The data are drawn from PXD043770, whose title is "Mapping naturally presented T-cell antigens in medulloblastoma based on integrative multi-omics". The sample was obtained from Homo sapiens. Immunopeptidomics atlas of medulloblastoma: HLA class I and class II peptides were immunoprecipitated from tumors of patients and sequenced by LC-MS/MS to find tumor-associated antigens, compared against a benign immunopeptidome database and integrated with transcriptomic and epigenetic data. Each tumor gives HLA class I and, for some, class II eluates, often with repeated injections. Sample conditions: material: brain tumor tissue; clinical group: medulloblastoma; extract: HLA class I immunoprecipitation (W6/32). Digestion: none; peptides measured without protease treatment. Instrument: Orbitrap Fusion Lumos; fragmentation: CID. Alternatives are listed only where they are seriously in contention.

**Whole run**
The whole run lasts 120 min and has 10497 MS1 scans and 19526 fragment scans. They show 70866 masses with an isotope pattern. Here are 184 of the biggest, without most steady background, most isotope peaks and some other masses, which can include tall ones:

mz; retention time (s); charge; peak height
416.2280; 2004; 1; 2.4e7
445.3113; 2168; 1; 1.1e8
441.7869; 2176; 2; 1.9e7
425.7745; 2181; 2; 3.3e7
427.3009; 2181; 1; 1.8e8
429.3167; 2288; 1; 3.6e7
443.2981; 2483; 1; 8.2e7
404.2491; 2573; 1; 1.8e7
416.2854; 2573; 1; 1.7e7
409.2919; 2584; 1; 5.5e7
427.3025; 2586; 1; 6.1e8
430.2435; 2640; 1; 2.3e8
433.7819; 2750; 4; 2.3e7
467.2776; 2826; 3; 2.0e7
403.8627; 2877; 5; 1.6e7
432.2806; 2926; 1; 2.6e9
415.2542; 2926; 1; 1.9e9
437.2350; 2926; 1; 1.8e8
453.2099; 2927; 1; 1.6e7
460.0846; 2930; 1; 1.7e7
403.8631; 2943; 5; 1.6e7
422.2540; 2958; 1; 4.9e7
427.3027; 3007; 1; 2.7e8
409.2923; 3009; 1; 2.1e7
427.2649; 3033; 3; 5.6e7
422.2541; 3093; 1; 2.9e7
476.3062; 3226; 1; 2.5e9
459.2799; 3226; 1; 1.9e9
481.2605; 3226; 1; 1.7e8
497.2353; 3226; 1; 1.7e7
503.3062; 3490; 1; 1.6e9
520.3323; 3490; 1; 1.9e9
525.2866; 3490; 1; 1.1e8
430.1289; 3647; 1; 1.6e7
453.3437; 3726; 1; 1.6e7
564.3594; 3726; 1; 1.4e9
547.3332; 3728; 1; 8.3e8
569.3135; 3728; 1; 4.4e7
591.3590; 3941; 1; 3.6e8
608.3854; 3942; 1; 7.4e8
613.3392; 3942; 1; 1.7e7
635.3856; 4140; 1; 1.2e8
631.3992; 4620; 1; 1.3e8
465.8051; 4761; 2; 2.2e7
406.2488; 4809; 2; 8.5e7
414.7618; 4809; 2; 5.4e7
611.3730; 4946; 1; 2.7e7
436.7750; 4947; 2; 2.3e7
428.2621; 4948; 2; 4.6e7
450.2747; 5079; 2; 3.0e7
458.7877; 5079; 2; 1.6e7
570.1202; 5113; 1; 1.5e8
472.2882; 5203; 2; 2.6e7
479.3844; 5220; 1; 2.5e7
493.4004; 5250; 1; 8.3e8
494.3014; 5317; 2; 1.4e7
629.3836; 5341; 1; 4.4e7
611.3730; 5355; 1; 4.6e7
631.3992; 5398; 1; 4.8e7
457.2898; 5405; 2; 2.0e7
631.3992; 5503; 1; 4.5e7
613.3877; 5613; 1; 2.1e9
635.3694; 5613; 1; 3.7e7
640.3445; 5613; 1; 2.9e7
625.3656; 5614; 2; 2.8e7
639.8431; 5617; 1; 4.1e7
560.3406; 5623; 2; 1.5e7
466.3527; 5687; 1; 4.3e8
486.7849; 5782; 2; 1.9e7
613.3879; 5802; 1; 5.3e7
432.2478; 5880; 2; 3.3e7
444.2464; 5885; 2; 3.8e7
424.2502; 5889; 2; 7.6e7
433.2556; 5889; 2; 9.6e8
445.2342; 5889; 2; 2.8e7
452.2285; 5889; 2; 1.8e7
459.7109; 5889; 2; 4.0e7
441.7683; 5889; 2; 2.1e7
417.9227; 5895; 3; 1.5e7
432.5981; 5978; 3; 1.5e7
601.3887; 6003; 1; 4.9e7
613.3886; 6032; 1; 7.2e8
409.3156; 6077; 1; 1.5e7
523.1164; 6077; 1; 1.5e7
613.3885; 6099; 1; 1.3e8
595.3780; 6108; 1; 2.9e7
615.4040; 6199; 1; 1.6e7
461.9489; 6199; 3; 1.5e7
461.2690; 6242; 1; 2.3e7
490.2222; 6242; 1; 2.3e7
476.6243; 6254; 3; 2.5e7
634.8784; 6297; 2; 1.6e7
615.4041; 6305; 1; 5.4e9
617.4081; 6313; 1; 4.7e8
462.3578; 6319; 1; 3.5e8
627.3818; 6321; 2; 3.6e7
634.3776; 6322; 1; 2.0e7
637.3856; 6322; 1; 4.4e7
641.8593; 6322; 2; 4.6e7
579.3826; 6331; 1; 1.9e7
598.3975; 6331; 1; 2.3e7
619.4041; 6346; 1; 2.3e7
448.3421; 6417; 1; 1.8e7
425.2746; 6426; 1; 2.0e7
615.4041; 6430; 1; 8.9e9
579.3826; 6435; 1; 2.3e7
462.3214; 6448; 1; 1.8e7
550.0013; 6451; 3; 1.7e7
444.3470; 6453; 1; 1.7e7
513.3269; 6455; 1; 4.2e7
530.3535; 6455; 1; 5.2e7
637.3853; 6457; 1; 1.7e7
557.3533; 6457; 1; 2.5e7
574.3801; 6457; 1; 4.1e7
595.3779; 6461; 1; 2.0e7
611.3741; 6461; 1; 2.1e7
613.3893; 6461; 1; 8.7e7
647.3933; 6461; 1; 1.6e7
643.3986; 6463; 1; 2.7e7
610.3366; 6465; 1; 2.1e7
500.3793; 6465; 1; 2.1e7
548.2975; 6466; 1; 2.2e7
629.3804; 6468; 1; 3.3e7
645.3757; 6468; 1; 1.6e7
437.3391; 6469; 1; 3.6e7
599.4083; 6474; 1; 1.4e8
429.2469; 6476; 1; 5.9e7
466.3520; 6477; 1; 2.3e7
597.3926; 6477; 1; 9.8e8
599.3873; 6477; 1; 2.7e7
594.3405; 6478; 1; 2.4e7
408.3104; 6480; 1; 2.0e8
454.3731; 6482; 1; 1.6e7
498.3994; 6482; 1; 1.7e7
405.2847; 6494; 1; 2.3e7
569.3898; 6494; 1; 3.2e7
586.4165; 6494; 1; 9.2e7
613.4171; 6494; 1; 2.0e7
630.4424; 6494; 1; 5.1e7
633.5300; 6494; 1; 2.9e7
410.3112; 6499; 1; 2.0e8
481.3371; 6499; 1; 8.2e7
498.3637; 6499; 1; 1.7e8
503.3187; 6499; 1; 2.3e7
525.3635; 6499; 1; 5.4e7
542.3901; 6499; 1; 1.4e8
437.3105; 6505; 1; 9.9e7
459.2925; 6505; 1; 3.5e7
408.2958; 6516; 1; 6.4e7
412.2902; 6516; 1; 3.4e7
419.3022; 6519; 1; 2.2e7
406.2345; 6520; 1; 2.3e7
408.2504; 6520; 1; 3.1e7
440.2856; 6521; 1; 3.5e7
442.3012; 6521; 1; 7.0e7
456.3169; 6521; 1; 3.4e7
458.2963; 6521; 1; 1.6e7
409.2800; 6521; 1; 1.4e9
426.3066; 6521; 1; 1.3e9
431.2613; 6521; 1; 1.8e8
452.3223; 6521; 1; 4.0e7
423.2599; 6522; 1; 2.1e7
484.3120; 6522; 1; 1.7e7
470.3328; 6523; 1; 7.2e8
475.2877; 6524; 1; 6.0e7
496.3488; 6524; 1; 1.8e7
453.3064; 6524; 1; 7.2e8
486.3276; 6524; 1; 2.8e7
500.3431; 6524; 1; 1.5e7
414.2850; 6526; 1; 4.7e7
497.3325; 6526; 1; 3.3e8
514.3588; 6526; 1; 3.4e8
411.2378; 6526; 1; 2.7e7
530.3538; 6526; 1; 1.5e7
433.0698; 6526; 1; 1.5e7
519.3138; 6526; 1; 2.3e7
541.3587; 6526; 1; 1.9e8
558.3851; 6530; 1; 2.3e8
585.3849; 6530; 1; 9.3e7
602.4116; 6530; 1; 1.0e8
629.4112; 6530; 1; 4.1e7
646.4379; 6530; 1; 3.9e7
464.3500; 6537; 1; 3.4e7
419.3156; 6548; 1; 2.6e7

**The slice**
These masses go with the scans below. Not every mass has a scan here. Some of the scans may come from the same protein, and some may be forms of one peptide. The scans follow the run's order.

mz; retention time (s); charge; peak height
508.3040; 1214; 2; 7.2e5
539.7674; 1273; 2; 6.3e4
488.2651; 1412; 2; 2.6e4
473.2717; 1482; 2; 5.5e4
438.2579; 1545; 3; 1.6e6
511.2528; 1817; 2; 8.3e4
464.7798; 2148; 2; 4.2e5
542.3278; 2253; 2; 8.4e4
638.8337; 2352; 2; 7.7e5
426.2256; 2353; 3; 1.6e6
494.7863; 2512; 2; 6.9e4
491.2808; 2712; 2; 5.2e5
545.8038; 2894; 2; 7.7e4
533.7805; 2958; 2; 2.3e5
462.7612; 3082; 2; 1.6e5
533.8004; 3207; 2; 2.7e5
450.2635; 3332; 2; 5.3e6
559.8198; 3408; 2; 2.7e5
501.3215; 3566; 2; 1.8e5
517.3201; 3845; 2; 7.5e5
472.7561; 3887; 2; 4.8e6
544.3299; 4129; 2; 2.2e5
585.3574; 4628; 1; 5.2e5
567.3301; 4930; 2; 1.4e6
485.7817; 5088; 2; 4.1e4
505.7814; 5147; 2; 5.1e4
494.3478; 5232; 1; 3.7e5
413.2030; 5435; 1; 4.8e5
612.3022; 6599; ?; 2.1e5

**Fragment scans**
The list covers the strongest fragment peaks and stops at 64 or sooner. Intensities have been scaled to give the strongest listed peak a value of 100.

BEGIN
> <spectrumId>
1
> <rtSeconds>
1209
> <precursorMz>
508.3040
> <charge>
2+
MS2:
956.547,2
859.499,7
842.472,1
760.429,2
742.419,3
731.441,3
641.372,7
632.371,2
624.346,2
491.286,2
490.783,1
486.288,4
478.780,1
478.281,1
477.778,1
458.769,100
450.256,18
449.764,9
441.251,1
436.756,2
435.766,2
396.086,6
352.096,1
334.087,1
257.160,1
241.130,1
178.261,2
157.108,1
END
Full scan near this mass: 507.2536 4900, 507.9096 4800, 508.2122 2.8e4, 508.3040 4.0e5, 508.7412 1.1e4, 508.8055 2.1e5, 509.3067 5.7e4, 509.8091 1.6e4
Sequence: RQVTGVTRV, 0.99
Labelled peaks: 632.37 y6, 731.44 y7, 859.50 y8, 641.37 b6, 742.42 b7, 449.76 b8 2+, 257.16 y2-NH3, 842.47 y8-NH3, 624.35 b6-NH3, 441.25 b8-NH3 2+

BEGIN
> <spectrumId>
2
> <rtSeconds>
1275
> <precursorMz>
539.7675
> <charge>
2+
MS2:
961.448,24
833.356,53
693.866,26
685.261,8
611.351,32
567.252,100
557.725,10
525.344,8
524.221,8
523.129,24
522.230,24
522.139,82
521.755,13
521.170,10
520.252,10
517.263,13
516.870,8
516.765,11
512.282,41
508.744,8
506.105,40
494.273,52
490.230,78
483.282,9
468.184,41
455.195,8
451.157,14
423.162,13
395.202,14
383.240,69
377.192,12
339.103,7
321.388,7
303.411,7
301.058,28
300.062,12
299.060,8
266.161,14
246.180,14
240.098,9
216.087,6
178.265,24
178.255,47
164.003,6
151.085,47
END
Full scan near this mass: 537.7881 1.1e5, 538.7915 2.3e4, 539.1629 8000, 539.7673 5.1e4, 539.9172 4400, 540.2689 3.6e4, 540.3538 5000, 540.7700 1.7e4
Sequence: [Gln->pyro-Glu]-QQNNVEHKV, 0.99
Labelled peaks: 246.18 y2, 383.24 y3, 512.28 y4, 611.35 y5, 240.10 b2, 468.18 b4, 567.25 b5, 833.36 b7, 961.45 b8, 494.27 y4-H2O, 451.16 b4-NH3, 266.16 internal HK, 377.19 internal EHK-H2O, 395.20 internal EHK

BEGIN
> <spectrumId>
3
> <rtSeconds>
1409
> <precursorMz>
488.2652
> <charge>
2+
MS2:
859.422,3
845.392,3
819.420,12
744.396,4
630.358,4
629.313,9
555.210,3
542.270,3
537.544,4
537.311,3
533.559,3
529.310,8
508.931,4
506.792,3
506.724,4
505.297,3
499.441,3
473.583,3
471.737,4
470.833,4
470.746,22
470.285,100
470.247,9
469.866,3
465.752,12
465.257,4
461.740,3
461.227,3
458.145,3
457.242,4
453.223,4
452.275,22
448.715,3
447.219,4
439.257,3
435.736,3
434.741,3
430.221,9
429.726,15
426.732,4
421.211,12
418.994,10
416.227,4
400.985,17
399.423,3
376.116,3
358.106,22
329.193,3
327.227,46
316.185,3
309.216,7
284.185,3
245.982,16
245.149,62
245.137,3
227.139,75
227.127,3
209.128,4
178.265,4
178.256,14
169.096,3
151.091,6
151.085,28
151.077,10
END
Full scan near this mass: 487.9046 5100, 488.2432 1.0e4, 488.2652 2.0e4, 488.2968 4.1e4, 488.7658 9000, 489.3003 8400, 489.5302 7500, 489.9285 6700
Sequence: ATRSITNNV, 0.90
Labelled peaks: 447.22 y4, 329.19 b3, 416.23 b4, 529.31 b5, 630.36 b6, 744.40 b7, 429.73 b8 2+, 421.21 b8-NH3 2+

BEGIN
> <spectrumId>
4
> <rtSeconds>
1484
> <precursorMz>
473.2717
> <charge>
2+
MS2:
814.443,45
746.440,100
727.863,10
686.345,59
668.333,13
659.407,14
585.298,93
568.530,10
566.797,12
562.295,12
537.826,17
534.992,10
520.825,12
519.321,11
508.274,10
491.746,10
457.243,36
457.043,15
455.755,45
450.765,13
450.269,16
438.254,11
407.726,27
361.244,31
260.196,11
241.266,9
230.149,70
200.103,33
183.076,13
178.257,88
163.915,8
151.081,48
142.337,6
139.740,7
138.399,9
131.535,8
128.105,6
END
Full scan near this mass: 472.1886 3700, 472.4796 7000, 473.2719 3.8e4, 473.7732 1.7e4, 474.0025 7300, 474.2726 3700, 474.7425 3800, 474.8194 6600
Sequence: AQSQAVTKI, 0.60; AQQKETLK, 0.40
Another sequence also explains some of the peaks.
Labelled peaks under the best match: 260.20 y2, 361.24 y3, 659.41 y6, 746.44 y7, 200.10 b2, 585.30 b6, 686.35 b7, 814.44 b8, 407.73 b8 2+, 183.08 b2-NH3, 668.33 b7-H2O, 230.15 internal TK

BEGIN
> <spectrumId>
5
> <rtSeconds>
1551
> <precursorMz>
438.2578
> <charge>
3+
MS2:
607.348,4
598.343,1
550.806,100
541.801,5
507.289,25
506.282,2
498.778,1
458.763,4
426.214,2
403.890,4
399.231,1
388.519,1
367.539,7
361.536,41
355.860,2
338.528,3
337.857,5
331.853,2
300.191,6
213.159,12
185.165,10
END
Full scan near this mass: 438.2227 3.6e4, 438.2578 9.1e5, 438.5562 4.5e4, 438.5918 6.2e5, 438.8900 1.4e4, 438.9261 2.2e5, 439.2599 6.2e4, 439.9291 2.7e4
Sequence: VLSPTVQISNRV, 0.90
Labelled peaks: 458.76 y8 2+, 507.29 y9 2+, 338.53 y9 3+, 550.81 y10 2+, 367.54 y10 3+, 607.35 y11 2+, 213.16 b2, 300.19 b3, 598.34 b11 2+, 399.23 y7-H2O 2+, 498.78 y9-NH3 2+, 541.80 y10-H2O 2+, 185.17 a2

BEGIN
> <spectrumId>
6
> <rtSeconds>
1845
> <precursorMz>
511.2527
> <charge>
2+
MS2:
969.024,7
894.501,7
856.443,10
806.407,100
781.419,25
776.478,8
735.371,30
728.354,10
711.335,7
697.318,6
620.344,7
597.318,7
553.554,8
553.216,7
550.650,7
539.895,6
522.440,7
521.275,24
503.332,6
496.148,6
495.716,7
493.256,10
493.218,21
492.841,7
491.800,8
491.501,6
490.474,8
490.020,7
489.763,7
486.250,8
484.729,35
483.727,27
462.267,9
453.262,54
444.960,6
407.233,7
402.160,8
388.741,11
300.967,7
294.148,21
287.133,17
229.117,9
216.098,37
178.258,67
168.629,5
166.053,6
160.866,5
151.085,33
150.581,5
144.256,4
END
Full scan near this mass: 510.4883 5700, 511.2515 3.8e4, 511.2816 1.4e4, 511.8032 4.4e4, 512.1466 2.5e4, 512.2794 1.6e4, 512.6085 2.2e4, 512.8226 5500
Sequence: SQADVNLKM[Oxidation], 0.99
Labelled peaks: 166.05 y1, 294.15 y2, 407.23 y3, 521.28 y4, 620.34 y5, 735.37 y6, 806.41 y7, 216.10 b2, 287.13 b3, 402.16 b4, 728.35 b7, 856.44 b8, 711.34 b7-NH3

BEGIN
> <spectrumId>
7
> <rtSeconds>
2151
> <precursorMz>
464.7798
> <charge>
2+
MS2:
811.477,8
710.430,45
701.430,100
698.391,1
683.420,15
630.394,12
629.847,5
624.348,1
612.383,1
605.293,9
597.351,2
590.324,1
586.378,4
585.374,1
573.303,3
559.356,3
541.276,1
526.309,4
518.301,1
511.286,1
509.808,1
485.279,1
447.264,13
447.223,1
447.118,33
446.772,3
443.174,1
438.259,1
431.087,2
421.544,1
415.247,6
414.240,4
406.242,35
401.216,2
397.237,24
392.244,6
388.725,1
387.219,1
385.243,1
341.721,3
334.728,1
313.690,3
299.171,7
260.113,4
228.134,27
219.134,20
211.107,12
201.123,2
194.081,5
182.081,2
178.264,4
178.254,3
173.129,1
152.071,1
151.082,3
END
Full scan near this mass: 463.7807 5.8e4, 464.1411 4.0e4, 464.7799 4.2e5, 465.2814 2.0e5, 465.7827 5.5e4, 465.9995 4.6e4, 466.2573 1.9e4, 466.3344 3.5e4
Sequence: VQAARALTV, 0.90
Labelled peaks: 219.13 y2, 559.36 y5, 630.39 y6, 701.43 y7, 415.25 y8 2+, 228.13 b2, 299.17 b3, 526.31 b5, 597.35 b6, 710.43 b7, 811.48 b8, 406.24 b8 2+, 201.12 y2-H2O, 385.24 y4-H2O, 612.38 y6-H2O, 683.42 y7-H2O, 211.11 b2-NH3, 397.24 b8-H2O 2+

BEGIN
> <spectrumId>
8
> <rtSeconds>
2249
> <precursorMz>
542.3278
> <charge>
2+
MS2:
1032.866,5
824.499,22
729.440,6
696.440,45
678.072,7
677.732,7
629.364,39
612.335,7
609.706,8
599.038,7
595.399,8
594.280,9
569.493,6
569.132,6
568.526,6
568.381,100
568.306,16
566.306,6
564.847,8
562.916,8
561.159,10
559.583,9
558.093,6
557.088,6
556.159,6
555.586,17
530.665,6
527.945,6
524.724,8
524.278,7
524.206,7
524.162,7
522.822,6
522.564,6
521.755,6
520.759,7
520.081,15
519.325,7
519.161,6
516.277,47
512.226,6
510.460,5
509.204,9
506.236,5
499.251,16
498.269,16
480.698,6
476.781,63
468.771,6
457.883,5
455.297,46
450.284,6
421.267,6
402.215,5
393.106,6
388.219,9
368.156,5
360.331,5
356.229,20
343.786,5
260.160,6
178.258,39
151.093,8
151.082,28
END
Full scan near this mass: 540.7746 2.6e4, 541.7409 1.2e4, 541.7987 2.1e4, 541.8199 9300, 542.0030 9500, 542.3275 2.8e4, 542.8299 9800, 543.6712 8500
Sequence: KQVVIQQQI, 0.99
Labelled peaks: 260.16 y2, 388.22 y3, 516.28 y4, 629.36 y5, 356.23 b3, 455.30 b4, 568.38 b5, 696.44 b6, 824.50 b7, 476.78 b8 2+, 498.27 y4-H2O, 499.25 y4-NH3, 612.34 y5-NH3

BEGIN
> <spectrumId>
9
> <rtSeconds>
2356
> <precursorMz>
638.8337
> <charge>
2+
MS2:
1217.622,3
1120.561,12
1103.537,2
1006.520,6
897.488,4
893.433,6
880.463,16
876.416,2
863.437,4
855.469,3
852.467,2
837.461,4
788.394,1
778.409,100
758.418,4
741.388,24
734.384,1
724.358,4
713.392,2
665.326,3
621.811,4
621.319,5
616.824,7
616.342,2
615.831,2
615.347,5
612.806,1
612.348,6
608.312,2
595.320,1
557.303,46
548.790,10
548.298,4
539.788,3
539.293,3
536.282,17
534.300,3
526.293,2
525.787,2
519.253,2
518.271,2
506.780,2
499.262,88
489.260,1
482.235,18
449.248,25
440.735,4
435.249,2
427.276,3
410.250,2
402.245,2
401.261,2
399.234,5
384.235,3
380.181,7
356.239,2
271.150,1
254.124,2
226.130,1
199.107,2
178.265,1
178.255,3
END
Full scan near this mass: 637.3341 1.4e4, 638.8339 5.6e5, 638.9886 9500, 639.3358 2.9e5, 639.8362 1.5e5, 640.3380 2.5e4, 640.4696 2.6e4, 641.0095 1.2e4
Sequence: RNLDIERPTY, 0.99
Labelled peaks: 380.18 y3, 536.28 y4, 665.33 y5, 778.41 y6, 893.43 y7, 1006.52 y8, 1120.56 y9, 271.15 b2, 384.24 b3, 499.26 b4, 612.35 b5, 741.39 b6, 897.49 b7, 449.25 b7 2+, 548.30 b9 2+, 518.27 y4-H2O, 519.25 y4-NH3, 876.42 y7-NH3, 1103.54 y9-NH3, 254.12 b2-NH3, 482.24 b4-NH3, 595.32 b5-NH3, 724.36 b6-NH3, 880.46 b7-NH3, 440.74 b7-NH3 2+, 489.26 b8-NH3 2+, 539.29 b9-H2O 2+, 539.79 b9-NH3 2+, 356.24 a3, 713.39 a6, 199.11 internal PT, 399.23 internal IER

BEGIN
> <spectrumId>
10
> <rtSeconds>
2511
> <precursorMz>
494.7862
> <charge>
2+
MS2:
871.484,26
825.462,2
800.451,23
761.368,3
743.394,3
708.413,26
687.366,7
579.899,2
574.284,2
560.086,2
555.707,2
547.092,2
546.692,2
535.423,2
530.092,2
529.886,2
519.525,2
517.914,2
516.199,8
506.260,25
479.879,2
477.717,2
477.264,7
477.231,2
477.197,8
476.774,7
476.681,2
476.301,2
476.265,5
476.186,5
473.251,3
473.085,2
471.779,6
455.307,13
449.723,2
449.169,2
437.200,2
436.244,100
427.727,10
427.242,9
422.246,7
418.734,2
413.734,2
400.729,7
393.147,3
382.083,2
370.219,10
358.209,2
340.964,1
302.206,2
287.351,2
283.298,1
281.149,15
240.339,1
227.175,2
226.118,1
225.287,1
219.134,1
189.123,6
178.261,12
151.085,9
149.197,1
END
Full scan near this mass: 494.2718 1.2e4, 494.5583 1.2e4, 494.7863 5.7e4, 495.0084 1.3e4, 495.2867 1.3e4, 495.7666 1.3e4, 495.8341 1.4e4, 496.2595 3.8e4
Sequence: KQTSEILAV, 0.95
Labelled peaks: 189.12 y2, 302.21 y3, 358.21 b3, 574.28 b5, 687.37 b6, 800.45 b7, 400.73 b7 2+, 871.48 b8, 436.24 b8 2+, 427.24 b8-H2O 2+, 427.73 b8-NH3 2+, 227.18 internal IL

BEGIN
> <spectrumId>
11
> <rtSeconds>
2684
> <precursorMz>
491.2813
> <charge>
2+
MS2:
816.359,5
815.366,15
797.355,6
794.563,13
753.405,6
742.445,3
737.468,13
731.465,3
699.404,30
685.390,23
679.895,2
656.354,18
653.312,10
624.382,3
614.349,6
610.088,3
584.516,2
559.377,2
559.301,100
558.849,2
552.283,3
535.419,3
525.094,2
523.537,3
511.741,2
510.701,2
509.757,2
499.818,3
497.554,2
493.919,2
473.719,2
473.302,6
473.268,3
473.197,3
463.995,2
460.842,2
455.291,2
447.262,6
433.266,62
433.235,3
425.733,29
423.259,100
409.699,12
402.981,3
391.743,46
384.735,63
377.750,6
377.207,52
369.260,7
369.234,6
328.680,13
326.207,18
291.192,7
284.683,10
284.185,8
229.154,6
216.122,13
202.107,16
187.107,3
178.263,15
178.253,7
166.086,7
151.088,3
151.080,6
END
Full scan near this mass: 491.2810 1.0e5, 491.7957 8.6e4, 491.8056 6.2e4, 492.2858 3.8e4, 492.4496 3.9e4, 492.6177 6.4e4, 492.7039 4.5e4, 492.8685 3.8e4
Sequence: no peptide assigned

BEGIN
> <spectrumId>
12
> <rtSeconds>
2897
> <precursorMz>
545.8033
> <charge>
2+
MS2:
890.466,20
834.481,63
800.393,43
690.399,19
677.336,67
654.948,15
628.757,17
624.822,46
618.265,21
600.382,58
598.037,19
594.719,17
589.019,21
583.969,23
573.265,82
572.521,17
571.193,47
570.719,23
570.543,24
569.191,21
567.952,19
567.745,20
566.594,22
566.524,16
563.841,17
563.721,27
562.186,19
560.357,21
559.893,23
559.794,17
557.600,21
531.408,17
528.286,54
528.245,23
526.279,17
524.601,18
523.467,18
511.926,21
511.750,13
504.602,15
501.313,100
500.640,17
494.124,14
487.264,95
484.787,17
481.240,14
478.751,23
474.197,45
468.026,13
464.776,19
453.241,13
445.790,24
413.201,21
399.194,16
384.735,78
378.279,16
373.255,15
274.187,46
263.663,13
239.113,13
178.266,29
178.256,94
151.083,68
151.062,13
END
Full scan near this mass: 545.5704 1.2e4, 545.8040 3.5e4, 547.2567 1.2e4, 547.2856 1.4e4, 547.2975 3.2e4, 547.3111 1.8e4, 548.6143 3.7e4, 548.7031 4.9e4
Sequence: QQSFVQVRV, 0.99
Labelled peaks: 274.19 y2, 373.26 y3, 501.31 y4, 600.38 y5, 834.48 y7, 487.26 b8 2+, 239.11 b2-H2O, 474.20 b4-NH3, 573.27 b5-NH3, 800.39 b7-NH3, 478.75 b8-NH3 2+

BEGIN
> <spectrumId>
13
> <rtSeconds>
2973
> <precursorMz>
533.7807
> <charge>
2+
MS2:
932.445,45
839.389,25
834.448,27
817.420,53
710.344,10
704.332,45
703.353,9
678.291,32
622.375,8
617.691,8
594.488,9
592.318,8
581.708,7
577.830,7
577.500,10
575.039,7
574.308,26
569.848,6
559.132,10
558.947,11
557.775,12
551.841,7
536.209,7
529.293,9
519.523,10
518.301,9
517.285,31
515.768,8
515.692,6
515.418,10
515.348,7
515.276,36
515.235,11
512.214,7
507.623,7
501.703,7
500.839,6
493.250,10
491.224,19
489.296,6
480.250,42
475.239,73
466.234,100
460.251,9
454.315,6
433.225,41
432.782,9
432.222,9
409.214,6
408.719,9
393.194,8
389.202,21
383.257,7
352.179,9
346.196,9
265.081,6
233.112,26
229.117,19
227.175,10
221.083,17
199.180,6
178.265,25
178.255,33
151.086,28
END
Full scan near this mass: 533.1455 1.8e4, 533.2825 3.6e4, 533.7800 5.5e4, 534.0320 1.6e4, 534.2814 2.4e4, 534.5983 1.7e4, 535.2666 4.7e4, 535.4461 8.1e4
Sequence: QQVHVELDV, 0.98
Labelled peaks: 233.11 y2, 346.20 y3, 475.24 y4, 574.31 y5, 493.25 b4, 592.32 b5, 834.45 b7, 703.35 b6-H2O, 704.33 b6-NH3, 352.18 b6-H2O 2+, 817.42 b7-NH3, 408.72 b7-H2O 2+, 409.21 b7-NH3 2+, 932.45 b8-NH3, 466.23 b8-H2O 2+, 229.12 internal VE

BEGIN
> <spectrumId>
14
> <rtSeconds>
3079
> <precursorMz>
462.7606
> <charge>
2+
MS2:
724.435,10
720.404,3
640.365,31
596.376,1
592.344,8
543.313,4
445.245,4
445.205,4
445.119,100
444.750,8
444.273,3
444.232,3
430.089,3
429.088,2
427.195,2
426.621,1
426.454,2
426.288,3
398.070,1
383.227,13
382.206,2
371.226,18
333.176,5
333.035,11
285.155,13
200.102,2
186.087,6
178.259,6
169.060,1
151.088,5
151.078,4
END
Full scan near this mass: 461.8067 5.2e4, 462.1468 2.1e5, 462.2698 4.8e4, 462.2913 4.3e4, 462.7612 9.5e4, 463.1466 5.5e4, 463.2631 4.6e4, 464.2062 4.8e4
Sequence: GQVPPLQSV, 0.99
Labelled peaks: 333.18 y3, 543.31 y5, 640.37 y6, 186.09 b2, 285.16 b3, 382.21 b4, 592.34 b6, 720.40 b7, 169.06 b2-NH3

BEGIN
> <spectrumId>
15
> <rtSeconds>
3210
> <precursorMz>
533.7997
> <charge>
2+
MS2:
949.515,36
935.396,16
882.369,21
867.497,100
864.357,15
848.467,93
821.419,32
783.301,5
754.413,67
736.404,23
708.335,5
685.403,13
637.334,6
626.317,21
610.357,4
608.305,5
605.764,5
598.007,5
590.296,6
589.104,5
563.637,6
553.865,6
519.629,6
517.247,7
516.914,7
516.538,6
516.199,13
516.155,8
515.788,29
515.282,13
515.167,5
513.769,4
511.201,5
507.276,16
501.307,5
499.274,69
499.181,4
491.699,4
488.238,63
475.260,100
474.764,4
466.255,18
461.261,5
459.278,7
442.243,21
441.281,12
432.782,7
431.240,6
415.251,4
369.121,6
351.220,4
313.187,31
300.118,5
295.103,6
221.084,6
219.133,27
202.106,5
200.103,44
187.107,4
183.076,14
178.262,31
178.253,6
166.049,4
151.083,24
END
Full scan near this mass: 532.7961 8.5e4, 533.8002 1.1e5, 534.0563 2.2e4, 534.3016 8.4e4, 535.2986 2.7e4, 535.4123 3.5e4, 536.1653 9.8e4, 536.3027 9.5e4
Sequence: AQIKPFYTV, 0.99
Labelled peaks: 219.13 y2, 626.32 y5, 754.41 y6, 867.50 y7, 200.10 b2, 313.19 b3, 441.28 b4, 685.40 b6, 848.47 b7, 949.52 b8, 475.26 b8 2+, 608.31 y5-H2O, 736.40 y6-H2O, 183.08 b2-NH3, 466.26 b8-H2O 2+

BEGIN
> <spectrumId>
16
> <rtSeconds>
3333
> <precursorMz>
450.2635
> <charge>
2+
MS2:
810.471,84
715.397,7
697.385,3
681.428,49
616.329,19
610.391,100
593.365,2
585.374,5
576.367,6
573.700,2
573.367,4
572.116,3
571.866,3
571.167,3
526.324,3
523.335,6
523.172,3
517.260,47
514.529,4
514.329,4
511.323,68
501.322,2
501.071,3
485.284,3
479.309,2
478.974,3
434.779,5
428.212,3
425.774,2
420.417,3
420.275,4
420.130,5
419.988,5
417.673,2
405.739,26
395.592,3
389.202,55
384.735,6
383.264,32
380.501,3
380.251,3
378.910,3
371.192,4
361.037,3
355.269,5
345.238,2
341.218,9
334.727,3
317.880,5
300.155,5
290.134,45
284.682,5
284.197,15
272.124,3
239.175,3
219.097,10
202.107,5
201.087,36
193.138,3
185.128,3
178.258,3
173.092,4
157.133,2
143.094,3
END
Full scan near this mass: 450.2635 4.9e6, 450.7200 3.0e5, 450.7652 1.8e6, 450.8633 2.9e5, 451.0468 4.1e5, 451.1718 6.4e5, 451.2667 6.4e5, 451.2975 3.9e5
Sequence: ALVVQVAEA, 0.99
Labelled peaks: 219.10 y2, 290.13 y3, 389.20 y4, 517.26 y5, 616.33 y6, 715.40 y7, 185.13 b2, 284.20 b3, 383.26 b4, 511.32 b5, 610.39 b6, 681.43 b7, 810.47 b8, 201.09 y2-H2O, 272.12 y3-H2O, 371.19 y4-H2O, 697.39 y7-H2O, 593.37 b6-NH3, 157.13 a2, 355.27 a4, 300.16 internal VAE, 428.21 internal QVAE

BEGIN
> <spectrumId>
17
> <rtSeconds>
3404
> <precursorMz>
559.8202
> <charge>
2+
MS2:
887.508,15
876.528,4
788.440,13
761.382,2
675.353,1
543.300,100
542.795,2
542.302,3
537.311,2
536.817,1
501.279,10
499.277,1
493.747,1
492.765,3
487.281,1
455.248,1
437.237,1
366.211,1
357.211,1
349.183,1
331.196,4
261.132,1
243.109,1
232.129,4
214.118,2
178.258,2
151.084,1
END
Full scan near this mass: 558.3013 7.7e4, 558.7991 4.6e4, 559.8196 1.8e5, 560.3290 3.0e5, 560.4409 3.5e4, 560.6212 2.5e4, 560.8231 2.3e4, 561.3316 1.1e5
Sequence: NQYRLIVNV, 0.99
Labelled peaks: 232.13 y2, 331.20 y3, 876.53 y7, 243.11 b2, 675.35 b5, 788.44 b6, 887.51 b7, 501.28 b8 2+, 214.12 y2-H2O, 492.77 b8-NH3 2+

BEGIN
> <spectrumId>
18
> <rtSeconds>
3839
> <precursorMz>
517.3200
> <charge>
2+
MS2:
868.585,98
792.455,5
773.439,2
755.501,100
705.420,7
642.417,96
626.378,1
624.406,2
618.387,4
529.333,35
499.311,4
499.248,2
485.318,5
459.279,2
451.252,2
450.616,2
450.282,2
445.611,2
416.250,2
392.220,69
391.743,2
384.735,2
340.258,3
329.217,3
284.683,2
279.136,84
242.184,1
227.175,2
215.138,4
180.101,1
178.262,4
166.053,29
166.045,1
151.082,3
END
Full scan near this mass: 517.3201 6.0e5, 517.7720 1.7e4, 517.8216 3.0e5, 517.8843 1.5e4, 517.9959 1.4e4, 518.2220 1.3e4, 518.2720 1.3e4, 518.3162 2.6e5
Sequence: KLSSLIILM[Oxidation], 0.99
Labelled peaks: 166.05 y1, 279.14 y2, 392.22 y3, 618.39 y5, 705.42 y6, 792.46 y7, 242.18 b2, 329.22 b3, 416.25 b4, 529.33 b5, 642.42 b6, 755.50 b7, 868.59 b8, 215.14 y2-CH4SO, 624.41 b6-H2O, 485.32 p-CH4SO 2+, 227.18 internal LI, 340.26 internal LII

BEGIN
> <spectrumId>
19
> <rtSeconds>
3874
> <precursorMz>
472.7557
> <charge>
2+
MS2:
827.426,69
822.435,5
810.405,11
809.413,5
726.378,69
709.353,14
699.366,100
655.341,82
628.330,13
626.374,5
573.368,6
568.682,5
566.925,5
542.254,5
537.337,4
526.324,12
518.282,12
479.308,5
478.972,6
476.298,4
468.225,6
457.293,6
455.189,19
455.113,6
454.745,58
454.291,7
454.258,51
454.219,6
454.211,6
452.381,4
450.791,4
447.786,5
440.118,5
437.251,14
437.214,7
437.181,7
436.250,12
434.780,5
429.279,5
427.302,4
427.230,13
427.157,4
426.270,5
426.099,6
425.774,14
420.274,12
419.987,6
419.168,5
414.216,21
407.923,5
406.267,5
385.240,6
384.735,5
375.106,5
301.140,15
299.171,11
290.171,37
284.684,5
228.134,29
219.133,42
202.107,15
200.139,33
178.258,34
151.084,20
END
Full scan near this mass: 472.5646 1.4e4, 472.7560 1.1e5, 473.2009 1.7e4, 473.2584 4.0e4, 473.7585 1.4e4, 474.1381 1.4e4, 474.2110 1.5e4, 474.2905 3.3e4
Sequence: NLAQDLATV, 0.99
Labelled peaks: 219.13 y2, 290.17 y3, 518.28 y5, 228.13 b2, 299.17 b3, 427.23 b4, 542.25 b5, 655.34 b6, 726.38 b7, 827.43 b8, 385.24 y4-H2O, 628.33 y6-H2O, 699.37 y7-H2O, 709.35 b7-NH3, 809.41 b8-H2O, 810.41 b8-NH3, 200.14 a2

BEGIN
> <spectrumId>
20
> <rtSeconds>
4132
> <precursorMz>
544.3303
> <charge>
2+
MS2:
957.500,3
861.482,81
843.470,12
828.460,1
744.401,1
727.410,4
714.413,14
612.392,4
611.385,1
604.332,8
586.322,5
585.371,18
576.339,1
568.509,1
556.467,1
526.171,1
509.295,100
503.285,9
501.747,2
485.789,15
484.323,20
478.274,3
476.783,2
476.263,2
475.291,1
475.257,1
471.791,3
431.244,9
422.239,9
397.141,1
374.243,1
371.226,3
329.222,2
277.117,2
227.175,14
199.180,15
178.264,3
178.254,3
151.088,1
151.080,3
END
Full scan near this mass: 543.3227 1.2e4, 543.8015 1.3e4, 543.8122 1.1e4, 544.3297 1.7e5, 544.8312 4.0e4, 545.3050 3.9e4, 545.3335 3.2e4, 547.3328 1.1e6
Sequence: IIFETPLRV, 0.99
Labelled peaks: 484.32 y4, 585.37 y5, 714.41 y6, 861.48 y7, 431.24 y7 2+, 227.18 b2, 374.24 b3, 503.29 b4, 604.33 b5, 485.79 b8 2+, 843.47 y7-H2O, 422.24 y7-H2O 2+, 586.32 b5-H2O, 476.78 b8-H2O 2+, 199.18 a2, 475.29 a4, 576.34 a5, 277.12 internal FE

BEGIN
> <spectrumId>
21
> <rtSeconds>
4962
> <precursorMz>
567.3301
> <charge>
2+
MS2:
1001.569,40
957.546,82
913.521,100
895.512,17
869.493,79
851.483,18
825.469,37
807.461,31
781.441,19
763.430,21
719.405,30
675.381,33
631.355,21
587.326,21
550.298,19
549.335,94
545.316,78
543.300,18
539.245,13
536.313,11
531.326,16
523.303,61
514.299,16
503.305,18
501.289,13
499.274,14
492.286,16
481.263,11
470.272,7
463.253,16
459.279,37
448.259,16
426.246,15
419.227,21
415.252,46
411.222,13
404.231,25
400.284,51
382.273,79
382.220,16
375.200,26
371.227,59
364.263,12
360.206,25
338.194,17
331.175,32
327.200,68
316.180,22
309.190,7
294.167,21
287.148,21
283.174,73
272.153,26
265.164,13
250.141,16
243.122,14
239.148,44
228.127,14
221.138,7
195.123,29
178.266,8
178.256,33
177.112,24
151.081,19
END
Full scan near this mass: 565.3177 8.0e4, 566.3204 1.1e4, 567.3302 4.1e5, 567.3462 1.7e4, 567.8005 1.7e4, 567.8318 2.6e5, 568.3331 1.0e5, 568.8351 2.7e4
Sequence: none found

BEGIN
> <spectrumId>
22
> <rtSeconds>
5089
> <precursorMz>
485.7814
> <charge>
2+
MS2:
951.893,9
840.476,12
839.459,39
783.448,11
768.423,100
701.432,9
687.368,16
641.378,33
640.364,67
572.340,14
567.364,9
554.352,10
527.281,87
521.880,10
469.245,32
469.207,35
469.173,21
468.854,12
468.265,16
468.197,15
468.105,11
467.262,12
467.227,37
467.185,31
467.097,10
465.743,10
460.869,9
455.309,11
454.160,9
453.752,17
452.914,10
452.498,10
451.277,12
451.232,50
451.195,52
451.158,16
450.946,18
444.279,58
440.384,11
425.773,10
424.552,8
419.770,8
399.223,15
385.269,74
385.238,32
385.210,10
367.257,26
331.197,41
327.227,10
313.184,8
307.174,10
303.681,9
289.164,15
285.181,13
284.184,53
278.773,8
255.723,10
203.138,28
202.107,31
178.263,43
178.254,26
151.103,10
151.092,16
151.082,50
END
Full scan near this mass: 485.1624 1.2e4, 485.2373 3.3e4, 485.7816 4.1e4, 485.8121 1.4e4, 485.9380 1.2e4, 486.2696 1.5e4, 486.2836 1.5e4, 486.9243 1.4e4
Sequence: GLLDQIQAL, 0.95
Labelled peaks: 203.14 y2, 331.20 y3, 444.28 y4, 572.34 y5, 687.37 y6, 399.22 b4, 527.28 b5, 640.36 b6, 768.42 b7, 839.46 b8, 313.18 y3-H2O

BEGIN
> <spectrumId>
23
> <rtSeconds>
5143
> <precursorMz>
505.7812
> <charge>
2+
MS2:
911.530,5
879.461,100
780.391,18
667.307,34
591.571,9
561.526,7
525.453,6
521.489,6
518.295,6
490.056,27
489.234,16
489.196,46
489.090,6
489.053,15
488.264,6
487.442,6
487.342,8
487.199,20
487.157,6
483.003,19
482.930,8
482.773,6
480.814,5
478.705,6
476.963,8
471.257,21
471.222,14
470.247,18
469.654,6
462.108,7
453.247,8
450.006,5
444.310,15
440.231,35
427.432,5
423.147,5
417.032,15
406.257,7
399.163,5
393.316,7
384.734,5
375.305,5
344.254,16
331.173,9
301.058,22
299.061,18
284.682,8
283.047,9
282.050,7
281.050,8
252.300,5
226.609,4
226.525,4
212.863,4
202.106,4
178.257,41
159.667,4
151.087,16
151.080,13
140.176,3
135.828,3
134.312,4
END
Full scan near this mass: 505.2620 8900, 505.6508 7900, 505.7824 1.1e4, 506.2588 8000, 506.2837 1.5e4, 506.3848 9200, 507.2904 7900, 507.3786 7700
Sequence: not identified

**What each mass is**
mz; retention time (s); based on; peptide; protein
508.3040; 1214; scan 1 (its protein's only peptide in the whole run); RQVTGVTRV; NACA (rests on one peptide)
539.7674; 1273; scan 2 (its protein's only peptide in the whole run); [Gln->pyro-Glu]-QQNNVEHKV; RPS7 (rests on one peptide)
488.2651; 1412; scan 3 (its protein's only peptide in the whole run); ATRSITNNV; KIF20B (rests on one peptide)
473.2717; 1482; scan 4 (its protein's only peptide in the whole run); AQSQAVTKI (uncertain); ARMCX4, if the peptide is right (rests on one peptide)
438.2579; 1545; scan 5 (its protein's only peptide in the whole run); VLSPTVQISNRV; RALBP1 (rests on one peptide)
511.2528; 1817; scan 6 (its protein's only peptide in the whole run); SQADVNLKM[Oxidation]; ROGDI (rests on one peptide)
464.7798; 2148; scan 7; VQAARALTV; CLDN5
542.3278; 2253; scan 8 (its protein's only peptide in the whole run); KQVVIQQQI; PHC1 (rests on one peptide)
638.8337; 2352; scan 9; RNLDIERPTY; TUBA1A (or a close relative)
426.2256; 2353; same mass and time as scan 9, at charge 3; RNLDIERPTY; TUBA1A (or a close relative)
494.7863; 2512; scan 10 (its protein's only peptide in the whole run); KQTSEILAV; UACA (rests on one peptide)
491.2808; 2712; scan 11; not assigned; -
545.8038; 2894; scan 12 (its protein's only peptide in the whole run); QQSFVQVRV; ENG (rests on one peptide)
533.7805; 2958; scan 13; QQVHVELDV; GFAP
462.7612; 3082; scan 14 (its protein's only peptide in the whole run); GQVPPLQSV; AGFG2 (rests on one peptide)
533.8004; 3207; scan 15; AQIKPFYTV; AZIN1
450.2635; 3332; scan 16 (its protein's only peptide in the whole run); ALVVQVAEA; HEXB (rests on one peptide)
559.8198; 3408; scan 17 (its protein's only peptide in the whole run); NQYRLIVNV; MCM3 (rests on one peptide)
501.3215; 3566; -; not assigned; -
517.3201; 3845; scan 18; KLSSLIILM[Oxidation]; SERPINH1
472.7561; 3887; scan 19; NLAQDLATV; GFAP
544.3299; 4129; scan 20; IIFETPLRV; EIF4G1
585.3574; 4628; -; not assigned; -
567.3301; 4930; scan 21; likely an ethoxylated polymer, one of a series 44.026 Da apart in neutral mass; -
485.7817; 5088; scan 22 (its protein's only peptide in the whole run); GLLDQIQAL; NLGN2 (or a close relative) (rests on one peptide)
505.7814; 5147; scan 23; not assigned; -
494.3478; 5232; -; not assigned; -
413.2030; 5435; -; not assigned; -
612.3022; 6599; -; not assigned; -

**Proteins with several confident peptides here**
- Scans 13 and 19: 2 peptides of Glial fibrillary acidic protein (GFAP, P14136). These scans cover residues 143-151 and 218-226 of its 432 residues.